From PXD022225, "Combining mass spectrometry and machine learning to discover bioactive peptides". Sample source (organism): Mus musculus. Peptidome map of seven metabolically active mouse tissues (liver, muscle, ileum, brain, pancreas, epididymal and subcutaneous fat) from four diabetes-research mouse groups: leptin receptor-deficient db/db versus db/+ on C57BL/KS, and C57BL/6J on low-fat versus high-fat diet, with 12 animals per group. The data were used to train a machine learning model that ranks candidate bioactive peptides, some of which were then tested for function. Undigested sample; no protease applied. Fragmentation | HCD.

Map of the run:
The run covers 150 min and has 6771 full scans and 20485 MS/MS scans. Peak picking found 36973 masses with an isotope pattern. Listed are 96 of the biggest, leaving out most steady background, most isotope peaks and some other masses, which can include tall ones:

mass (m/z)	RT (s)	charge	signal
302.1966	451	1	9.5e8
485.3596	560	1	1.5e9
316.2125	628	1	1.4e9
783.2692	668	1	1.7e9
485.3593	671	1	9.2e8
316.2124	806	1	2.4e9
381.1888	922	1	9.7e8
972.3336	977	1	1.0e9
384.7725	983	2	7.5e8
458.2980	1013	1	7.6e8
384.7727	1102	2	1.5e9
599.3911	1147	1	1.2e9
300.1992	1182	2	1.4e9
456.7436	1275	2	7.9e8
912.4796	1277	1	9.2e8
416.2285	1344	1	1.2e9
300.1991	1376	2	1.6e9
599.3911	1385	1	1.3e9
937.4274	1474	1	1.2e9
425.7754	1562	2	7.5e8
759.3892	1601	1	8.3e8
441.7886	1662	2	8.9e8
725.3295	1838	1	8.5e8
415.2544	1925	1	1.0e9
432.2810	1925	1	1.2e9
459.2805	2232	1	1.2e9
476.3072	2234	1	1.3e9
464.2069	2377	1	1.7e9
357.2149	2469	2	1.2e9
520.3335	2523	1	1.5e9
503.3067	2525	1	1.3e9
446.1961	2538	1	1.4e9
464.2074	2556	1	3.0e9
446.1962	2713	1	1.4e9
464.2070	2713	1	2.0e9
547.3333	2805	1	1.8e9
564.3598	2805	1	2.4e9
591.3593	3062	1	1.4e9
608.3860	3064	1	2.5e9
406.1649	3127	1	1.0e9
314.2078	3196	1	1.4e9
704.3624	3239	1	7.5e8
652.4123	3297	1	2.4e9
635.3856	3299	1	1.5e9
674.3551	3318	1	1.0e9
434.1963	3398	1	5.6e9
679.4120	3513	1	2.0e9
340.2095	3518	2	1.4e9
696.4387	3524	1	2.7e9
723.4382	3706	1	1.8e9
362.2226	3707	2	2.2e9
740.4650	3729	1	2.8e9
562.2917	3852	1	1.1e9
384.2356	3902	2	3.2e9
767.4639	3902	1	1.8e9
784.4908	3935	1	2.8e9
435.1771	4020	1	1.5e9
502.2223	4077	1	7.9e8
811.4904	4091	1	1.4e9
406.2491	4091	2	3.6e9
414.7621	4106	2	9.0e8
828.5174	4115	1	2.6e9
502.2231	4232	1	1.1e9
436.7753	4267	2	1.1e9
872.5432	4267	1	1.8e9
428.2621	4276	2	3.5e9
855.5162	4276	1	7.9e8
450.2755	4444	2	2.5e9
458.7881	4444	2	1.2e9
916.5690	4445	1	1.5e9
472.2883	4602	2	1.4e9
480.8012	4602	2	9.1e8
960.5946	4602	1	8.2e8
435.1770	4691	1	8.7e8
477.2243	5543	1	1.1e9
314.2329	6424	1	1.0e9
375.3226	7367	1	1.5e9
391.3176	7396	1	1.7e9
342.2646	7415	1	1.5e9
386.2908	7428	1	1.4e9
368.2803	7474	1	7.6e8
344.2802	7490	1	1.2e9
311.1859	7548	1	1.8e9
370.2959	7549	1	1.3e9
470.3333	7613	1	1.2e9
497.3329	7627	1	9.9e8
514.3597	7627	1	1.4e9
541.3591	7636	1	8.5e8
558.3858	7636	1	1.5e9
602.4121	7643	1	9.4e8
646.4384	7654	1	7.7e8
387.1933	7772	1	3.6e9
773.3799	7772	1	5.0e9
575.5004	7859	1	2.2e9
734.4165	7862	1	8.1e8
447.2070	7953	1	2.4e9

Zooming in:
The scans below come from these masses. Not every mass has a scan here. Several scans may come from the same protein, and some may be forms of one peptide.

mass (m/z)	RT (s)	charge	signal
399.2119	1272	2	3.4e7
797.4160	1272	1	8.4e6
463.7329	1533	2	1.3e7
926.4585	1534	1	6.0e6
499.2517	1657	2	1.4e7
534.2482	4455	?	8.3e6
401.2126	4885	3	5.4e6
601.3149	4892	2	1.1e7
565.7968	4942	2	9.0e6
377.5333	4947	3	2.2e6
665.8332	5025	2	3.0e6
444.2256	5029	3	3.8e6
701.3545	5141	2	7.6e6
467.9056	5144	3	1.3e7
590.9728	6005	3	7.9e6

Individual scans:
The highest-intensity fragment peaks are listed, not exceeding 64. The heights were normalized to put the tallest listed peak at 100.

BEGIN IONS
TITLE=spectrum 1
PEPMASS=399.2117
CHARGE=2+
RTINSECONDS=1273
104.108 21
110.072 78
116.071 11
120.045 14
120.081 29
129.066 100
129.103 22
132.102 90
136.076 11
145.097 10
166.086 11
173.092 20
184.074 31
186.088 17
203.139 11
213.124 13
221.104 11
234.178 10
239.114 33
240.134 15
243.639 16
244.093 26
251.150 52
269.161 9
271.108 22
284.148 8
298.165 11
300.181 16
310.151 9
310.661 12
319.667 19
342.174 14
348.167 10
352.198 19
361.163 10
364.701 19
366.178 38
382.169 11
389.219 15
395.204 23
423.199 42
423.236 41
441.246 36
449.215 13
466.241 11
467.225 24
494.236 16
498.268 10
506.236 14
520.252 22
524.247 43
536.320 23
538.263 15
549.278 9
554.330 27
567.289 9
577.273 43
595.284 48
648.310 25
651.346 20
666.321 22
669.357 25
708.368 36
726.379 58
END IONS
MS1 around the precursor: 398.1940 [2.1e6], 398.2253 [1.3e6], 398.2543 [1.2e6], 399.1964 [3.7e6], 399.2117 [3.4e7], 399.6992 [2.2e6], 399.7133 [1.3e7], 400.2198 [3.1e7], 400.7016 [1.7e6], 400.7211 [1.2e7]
Assigned peaks: 132.102 y_1; 203.139 y_2; 441.246 y_4; 554.330 y_5; 669.357 y_6; 726.379 y_7; 129.066 b_2; 244.093 b_3; 494.236 b_5; 595.284 b_6; 666.321 b_7; 423.236 y_4-H2O; 536.320 y_5-H2O; 651.346 y_6-H2O; 708.368 y_7-H2O; 577.273 b_6-H2O; 648.310 b_7-H2O; 466.241 a_5; 567.289 a_6; 145.097 int. TA-CO; 173.092 int. TA; 221.104 int. HT-H2O; 239.114 int. HT; 251.150 int. LH; 310.151 int. HTA; 352.198 int. LHT; 366.178 int. DLH; 423.199 int. GDLH; 467.225 int. DLHT; 110.072 imm(H)
Best candidate: AGDLHTAL (0.99)
Protein: Tetratricopeptide repeat protein 36 (Ttc36, Q8VBW8)

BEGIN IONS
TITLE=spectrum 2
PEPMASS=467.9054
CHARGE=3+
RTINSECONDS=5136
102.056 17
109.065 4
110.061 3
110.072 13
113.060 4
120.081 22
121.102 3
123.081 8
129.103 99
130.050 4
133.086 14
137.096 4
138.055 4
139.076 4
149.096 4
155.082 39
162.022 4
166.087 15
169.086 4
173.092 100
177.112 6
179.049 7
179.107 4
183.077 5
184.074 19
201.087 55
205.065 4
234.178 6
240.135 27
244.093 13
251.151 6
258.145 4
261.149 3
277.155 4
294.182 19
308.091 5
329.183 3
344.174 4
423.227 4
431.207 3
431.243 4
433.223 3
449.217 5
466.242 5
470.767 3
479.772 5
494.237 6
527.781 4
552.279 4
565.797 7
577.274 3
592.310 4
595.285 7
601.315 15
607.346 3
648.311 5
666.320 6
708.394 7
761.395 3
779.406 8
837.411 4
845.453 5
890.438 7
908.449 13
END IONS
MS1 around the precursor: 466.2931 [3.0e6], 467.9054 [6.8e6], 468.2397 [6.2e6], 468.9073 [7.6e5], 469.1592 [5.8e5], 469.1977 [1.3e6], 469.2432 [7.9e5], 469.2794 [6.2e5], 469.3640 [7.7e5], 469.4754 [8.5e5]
Assigned peaks: 166.087 y_1; 294.182 y_2; 423.227 y_3; 607.346 y_5; 708.394 y_6; 845.453 y_7; 479.772 y_8++; 565.797 y_10++; 601.315 y_11++; 201.087 b_2; 277.155 y_2-NH3; 470.767 y_8-H2O++; 592.310 y_11-H2O++; 183.077 b_2-H2O; 173.092 a_2; 240.135 int. EK-H2O; 244.093 int. AGD; 251.151 int. LH; 258.145 int. EK; 102.056 imm(E); 110.072 imm(H); 120.081 imm(F)
Best candidate: AEAGDLHTALEKF (0.99)
Protein: Tetratricopeptide repeat protein 36 (Ttc36, Q8VBW8)

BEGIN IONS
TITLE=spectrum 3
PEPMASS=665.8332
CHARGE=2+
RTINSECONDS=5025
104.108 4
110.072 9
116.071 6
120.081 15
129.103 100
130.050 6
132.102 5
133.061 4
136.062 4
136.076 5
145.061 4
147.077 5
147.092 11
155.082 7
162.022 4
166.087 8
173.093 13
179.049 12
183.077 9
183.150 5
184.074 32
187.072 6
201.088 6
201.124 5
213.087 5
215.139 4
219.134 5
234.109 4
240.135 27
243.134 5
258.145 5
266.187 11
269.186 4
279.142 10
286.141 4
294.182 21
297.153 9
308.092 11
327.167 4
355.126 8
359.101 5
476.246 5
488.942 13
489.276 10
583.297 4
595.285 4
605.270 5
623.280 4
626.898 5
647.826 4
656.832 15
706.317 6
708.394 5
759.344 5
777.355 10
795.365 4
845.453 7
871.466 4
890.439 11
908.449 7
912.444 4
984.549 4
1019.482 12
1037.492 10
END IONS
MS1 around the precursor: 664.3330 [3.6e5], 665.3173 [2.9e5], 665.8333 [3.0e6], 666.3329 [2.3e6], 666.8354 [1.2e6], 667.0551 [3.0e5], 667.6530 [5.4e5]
Relative to scan 2, the neutral mass is about 71.04 Da lighter. Recurring here: that scan's y_1, y_2, y_6 and y_7.
Assigned peaks: 166.087 y_1; 294.182 y_2; 708.394 y_6; 845.453 y_7; 201.088 b_2; 623.280 b_6; 795.365 b_8; 908.449 b_9; 1037.492 b_10; 583.297 b_11++; 183.077 b_2-H2O; 355.126 b_4-H2O; 605.270 b_6-H2O; 706.317 b_7-H2O; 777.355 b_8-H2O; 890.439 b_9-H2O; 1019.482 b_10-H2O; 173.093 a_2; 595.285 a_6; 656.832 p-H2O++; 286.141 int. GDL; 110.072 imm(H); 120.081 imm(F)
Best candidate: EAGDLHTALEKF (0.99)
Protein: Tetratricopeptide repeat protein 36 (Ttc36, Q8VBW8)

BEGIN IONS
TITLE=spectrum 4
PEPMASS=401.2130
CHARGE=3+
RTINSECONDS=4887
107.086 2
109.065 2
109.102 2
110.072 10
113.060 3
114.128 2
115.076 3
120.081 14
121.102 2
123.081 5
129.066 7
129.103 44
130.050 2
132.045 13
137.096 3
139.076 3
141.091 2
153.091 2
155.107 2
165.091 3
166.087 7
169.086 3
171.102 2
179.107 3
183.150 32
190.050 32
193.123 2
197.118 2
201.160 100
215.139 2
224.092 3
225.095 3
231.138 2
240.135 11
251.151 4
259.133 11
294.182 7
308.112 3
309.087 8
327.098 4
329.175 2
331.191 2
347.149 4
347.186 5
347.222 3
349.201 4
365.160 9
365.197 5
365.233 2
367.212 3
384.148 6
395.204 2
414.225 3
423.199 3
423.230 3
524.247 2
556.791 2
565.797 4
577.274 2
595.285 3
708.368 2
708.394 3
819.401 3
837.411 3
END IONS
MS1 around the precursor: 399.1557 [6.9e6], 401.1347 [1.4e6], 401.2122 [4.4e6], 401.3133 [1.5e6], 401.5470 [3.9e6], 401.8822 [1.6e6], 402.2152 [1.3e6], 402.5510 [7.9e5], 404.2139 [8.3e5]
Relative to scan 3, this peptide measures about 129.03 Da lighter. Shared peaks include that scan's y_1, y_2 and y_6.
Assigned peaks: 166.087 y_1; 294.182 y_2; 708.394 y_6; 565.797 y_10++; 129.066 b_2; 595.285 b_6; 414.225 y_7-H2O++; 556.791 y_10-H2O++; 577.274 b_6-H2O; 110.072 imm(H); 120.081 imm(F)
Best candidate: AGDLHTALEKF (0.99)
Protein: Tetratricopeptide repeat protein 36 (Ttc36, Q8VBW8)

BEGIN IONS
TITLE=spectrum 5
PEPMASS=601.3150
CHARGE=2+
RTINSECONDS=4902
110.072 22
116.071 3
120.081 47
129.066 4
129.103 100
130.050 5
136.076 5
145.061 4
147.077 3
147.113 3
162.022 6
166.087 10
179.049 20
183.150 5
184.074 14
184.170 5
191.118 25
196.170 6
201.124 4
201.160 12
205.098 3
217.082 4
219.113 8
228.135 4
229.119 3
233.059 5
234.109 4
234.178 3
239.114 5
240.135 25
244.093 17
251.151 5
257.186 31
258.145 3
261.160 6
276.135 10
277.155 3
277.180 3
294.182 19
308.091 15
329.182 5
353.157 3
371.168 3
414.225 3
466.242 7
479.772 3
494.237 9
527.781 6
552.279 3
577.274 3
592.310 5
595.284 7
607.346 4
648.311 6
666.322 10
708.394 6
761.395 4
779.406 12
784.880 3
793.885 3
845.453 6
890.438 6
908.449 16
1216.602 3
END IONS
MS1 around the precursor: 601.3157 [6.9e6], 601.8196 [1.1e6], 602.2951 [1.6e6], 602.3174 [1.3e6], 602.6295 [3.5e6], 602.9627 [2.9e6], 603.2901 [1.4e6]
The same neutral mass as scan 4, in a different charge state and at about the same time. Recurring here: that scan's b_2, b_6, y_1, y_2 and y_6.
Assigned peaks: 166.087 y_1; 294.182 y_2; 607.346 y_5; 708.394 y_6; 845.453 y_7; 479.772 y_8++; 129.066 b_2; 244.093 b_3; 494.237 b_5; 595.284 b_6; 666.322 b_7; 779.406 b_8; 908.449 b_9; 277.155 y_2-NH3; 414.225 y_7-H2O++; 577.274 b_6-H2O; 648.311 b_7-H2O; 761.395 b_8-H2O; 890.438 b_9-H2O; 466.242 a_5; 592.310 p-H2O++; 110.072 imm(H); 120.081 imm(F)
Best candidate: AGDLHTALEKF (0.99)
Protein: Tetratricopeptide repeat protein 36 (Ttc36, Q8VBW8)

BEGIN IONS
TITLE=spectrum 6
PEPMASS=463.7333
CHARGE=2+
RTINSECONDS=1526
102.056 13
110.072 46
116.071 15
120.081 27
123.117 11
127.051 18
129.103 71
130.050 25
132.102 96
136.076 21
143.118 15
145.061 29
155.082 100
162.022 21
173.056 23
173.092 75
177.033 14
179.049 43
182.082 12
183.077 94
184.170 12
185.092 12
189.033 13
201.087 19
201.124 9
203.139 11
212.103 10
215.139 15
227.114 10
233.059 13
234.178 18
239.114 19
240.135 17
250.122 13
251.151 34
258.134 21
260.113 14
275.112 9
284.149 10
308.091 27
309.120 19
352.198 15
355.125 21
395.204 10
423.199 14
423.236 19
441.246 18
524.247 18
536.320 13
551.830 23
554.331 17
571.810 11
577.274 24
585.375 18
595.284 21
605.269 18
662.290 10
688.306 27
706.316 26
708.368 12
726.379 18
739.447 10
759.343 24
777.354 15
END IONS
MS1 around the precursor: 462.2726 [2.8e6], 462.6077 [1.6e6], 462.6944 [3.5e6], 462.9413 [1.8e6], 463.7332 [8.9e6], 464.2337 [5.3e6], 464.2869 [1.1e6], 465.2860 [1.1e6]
Relative to scan 1, the neutral mass is about 129.04 Da heavier. Shared peaks include scan 1's y_1, y_2, y_4, y_5 and y_7.
Assigned peaks: 132.102 y_1; 203.139 y_2; 441.246 y_4; 554.331 y_5; 726.379 y_7; 201.087 b_2; 423.236 y_4-H2O; 536.320 y_5-H2O; 708.368 y_7-H2O; 183.077 b_2-H2O; 355.125 b_4-H2O; 605.269 b_6-H2O; 706.316 b_7-H2O; 777.354 b_8-H2O; 102.056 a_1; 173.092 a_2; 352.198 int. LHT; 423.199 int. GDLH; 110.072 imm(H)
Best candidate: EAGDLHTAL (0.99)
Protein: Tetratricopeptide repeat protein 36 (Ttc36, Q8VBW8)

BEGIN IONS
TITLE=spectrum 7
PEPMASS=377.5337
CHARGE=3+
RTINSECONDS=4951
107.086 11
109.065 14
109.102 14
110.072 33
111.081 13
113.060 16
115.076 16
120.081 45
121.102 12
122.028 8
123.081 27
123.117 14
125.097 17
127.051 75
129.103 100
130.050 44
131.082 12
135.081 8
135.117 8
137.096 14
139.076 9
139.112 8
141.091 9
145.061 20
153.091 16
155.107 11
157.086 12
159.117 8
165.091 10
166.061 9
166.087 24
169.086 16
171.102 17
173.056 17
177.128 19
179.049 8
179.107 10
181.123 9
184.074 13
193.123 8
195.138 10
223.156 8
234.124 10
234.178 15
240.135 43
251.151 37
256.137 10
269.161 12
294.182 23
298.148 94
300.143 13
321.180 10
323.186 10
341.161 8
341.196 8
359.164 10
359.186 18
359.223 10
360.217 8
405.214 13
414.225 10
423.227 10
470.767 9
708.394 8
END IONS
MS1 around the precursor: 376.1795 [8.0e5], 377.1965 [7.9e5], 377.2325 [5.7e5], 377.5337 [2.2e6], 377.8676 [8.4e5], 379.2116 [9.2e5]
Relative to scan 5, this peptide measures about 71.04 Da lighter. The peaks in common include scan 5's y_1, y_2 and y_6. Moved by the same mass: that scan's b_3 to 173.056 (b_2 here).
Assigned peaks: 166.087 y_1; 294.182 y_2; 423.227 y_3; 708.394 y_6; 173.056 b_2; 298.148 b_6++; 405.214 y_3-H2O; 414.225 y_7-H2O++; 470.767 y_8-H2O++; 145.061 a_2; 110.072 imm(H); 120.081 imm(F)
Best candidate: GDLHTALEKF (0.99)
Protein: Tetratricopeptide repeat protein 36 (Ttc36, Q8VBW8)

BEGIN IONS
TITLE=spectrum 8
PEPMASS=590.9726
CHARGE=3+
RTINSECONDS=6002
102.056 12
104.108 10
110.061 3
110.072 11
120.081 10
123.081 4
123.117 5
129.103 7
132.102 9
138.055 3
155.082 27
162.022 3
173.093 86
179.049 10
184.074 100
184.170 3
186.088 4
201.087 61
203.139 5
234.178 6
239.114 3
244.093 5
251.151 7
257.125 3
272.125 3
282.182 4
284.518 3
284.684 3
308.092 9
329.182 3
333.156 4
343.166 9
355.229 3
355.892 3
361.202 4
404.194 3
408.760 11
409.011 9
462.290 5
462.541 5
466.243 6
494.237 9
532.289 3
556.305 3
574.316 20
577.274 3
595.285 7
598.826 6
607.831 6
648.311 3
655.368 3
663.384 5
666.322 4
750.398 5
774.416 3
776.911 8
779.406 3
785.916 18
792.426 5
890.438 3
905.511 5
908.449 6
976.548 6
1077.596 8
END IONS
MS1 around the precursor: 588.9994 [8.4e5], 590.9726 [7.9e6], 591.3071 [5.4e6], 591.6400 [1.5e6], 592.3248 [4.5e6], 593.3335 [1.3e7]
Compared with scan 2, the neutral mass is about 369.20 Da heavier. Shared peaks include that scan's b_2. Shifted by that mass, divided by the ion's charge: scan 2's y_2 to 663.384 (y_6 here), y_3 to 792.426 (y_7 here), y_5 to 976.548 (y_9 here), y_6 to 1077.596 (y_10 here), y_10++ to 750.398 (y_14++ here).
Assigned peaks: 132.102 y_1; 203.139 y_2; 663.384 y_6; 792.426 y_7; 905.511 y_8; 976.548 y_9; 1077.596 y_10; 607.831 y_11++; 750.398 y_14++; 785.916 y_15++; 201.087 b_2; 272.125 b_3; 774.416 y_7-H2O; 598.826 y_11-H2O++; 655.368 y_12-H2O++; 776.911 y_15-H2O++; 173.093 a_2; 186.088 int. GQ; 239.114 int. HT; 244.093 int. AGD; 251.151 int. LH; 257.125 int. GQA; 333.156 int. FGQ; 404.194 int. FGQA; 102.056 imm(E); 110.072 imm(H); 120.081 imm(F)
Best candidate: AEAGDLHTALEKFGQAI (0.99)
Protein: Tetratricopeptide repeat protein 36 (Ttc36, Q8VBW8)

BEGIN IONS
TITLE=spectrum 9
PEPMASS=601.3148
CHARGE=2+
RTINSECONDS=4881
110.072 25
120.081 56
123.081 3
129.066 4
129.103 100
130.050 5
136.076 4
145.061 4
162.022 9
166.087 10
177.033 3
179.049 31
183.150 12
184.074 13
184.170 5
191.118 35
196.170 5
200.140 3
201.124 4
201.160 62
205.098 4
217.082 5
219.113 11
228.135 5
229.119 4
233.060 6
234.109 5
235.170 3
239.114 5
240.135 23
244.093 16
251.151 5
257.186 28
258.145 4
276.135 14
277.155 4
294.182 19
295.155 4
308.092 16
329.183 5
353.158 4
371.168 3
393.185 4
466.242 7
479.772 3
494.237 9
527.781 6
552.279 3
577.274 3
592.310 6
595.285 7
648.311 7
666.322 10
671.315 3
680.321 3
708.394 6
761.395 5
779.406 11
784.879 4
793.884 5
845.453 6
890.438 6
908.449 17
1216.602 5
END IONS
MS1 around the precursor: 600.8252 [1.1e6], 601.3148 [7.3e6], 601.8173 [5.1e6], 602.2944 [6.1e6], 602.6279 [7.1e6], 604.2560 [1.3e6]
The same precursor as scan 5 and at about the same time. Shared peaks include scan 5's b_7, b_8, b_9, y_1, y_2, y_6, y_7 and y_8++.
Assigned peaks: 166.087 y_1; 294.182 y_2; 708.394 y_6; 845.453 y_7; 479.772 y_8++; 129.066 b_2; 244.093 b_3; 494.237 b_5; 595.285 b_6; 666.322 b_7; 779.406 b_8; 908.449 b_9; 277.155 y_2-NH3; 577.274 b_6-H2O; 648.311 b_7-H2O; 761.395 b_8-H2O; 890.438 b_9-H2O; 466.242 a_5; 592.310 p-H2O++; 110.072 imm(H); 120.081 imm(F)
Best candidate: AGDLHTALEKF (0.99)
Protein: Tetratricopeptide repeat protein 36 (Ttc36, Q8VBW8)

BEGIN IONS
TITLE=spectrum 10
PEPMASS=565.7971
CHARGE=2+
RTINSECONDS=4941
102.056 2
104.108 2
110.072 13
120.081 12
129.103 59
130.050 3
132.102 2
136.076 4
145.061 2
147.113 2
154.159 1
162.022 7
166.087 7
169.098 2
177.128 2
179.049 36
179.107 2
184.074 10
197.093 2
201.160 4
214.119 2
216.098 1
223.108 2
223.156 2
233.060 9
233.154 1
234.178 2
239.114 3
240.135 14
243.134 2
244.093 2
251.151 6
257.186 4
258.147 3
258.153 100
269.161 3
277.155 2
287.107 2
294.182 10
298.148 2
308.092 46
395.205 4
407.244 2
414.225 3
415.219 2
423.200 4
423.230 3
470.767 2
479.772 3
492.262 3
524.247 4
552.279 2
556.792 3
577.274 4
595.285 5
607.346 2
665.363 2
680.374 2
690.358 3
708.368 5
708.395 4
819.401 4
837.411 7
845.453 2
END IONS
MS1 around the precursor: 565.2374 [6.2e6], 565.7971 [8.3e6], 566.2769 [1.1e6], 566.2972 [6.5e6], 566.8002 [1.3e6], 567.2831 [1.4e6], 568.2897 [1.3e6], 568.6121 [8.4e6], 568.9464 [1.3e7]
Same neutral mass as scan 7, at another charge and at about the same time. Shared peaks include scan 7's b_6++, y_1, y_2 and y_6.
Assigned peaks: 166.087 y_1; 294.182 y_2; 607.346 y_5; 708.395 y_6; 845.453 y_7; 479.772 y_8++; 423.200 b_4; 524.247 b_5; 595.285 b_6; 298.148 b_6++; 708.368 b_7; 837.411 b_8; 277.155 y_2-NH3; 414.225 y_7-H2O++; 470.767 y_8-H2O++; 577.274 b_6-H2O; 690.358 b_7-H2O; 819.401 b_8-H2O; 145.061 a_2; 258.147 a_3; 395.205 a_4; 680.374 a_7; 556.792 p-H2O++; 415.219 int. TALE; 102.056 imm(E); 110.072 imm(H); 120.081 imm(F)
Best candidate: GDLHTALEKF (0.99)
Protein: Tetratricopeptide repeat protein 36 (Ttc36, Q8VBW8)

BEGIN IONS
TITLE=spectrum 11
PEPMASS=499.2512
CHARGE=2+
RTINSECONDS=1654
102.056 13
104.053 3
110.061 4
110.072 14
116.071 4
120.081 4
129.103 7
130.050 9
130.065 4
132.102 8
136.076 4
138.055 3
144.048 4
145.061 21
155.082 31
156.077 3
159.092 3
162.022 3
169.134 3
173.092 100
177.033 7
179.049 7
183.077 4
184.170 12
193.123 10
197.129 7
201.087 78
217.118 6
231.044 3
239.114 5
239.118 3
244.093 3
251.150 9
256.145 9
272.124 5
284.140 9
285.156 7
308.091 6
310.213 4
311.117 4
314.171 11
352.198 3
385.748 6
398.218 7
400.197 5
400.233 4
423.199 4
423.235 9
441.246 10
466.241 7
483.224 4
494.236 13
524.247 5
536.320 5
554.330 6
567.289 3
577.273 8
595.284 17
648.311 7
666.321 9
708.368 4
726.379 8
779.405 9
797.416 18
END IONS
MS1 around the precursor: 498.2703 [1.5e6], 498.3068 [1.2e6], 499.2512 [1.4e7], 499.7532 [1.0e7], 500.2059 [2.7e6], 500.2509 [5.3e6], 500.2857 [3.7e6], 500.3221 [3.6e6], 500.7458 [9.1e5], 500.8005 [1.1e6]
Relative to scan 6, the neutral mass is about 71.04 Da heavier. The peaks in common include that scan's y_1, y_4, y_5 and y_7. Shifted by that mass: that scan's b_2 to 272.124 (b_3 here).
Assigned peaks: 132.102 y_1; 441.246 y_4; 554.330 y_5; 726.379 y_7; 797.416 y_8; 201.087 b_2; 272.124 b_3; 423.235 y_4-H2O; 536.320 y_5-H2O; 708.368 y_7-H2O; 779.405 y_8-H2O; 183.077 b_2-H2O; 173.092 a_2; 239.114 int. HT; 244.093 int. AGD; 251.150 int. LH; 352.198 int. LHT; 423.199 int. GDLH; 102.056 imm(E); 110.072 imm(H)
Best candidate: AEAGDLHTAL (0.99)
Protein: Tetratricopeptide repeat protein 36 (Ttc36, Q8VBW8)

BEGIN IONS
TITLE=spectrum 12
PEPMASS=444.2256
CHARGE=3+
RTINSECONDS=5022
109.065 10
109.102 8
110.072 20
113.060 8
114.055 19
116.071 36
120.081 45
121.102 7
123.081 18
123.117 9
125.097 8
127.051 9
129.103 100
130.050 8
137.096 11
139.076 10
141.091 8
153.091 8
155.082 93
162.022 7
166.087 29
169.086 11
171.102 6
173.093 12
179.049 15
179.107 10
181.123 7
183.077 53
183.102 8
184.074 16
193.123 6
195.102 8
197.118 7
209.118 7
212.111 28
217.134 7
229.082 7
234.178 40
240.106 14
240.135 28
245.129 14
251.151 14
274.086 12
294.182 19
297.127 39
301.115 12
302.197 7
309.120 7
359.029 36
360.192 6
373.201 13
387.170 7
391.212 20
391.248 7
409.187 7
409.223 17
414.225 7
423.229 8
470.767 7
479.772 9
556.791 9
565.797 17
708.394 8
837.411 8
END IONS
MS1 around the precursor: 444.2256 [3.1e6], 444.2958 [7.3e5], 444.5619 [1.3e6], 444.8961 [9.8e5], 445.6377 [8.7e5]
Same neutral mass as scan 3, at another charge and at about the same time. Shared peaks include scan 3's y_1, y_2 and y_6.
Assigned peaks: 166.087 y_1; 294.182 y_2; 423.229 y_3; 708.394 y_6; 479.772 y_8++; 565.797 y_10++; 414.225 y_7-H2O++; 470.767 y_8-H2O++; 556.791 y_10-H2O++; 183.077 b_2-H2O; 173.093 a_2; 110.072 imm(H); 120.081 imm(F)
Best candidate: EAGDLHTALEKF (0.99)
Protein: Tetratricopeptide repeat protein 36 (Ttc36, Q8VBW8)

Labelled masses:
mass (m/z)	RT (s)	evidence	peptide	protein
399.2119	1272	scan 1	AGDLHTAL	Ttc36
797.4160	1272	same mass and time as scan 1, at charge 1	AGDLHTAL	Ttc36
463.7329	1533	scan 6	EAGDLHTAL	Ttc36
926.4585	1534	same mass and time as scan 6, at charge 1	EAGDLHTAL	Ttc36
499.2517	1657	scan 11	AEAGDLHTAL	Ttc36
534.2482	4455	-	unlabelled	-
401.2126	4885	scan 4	AGDLHTALEKF	Ttc36
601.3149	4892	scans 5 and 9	AGDLHTALEKF	Ttc36
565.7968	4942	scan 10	GDLHTALEKF	Ttc36
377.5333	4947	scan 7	GDLHTALEKF	Ttc36
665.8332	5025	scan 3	EAGDLHTALEKF	Ttc36
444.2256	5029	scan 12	EAGDLHTALEKF	Ttc36
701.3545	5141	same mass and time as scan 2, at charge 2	AEAGDLHTALEKF	Ttc36
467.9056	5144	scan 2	AEAGDLHTALEKF	Ttc36
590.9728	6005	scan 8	AEAGDLHTALEKFGQAI	Ttc36

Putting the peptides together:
- Scans 1, 2, 3, 4, 5, 6, 7, 8, 9, 10, 11 and 12: 8 peptides of Tetratricopeptide repeat protein 36 (Ttc36, Q8VBW8). These scans cover residues 59-75 of its 186 residues.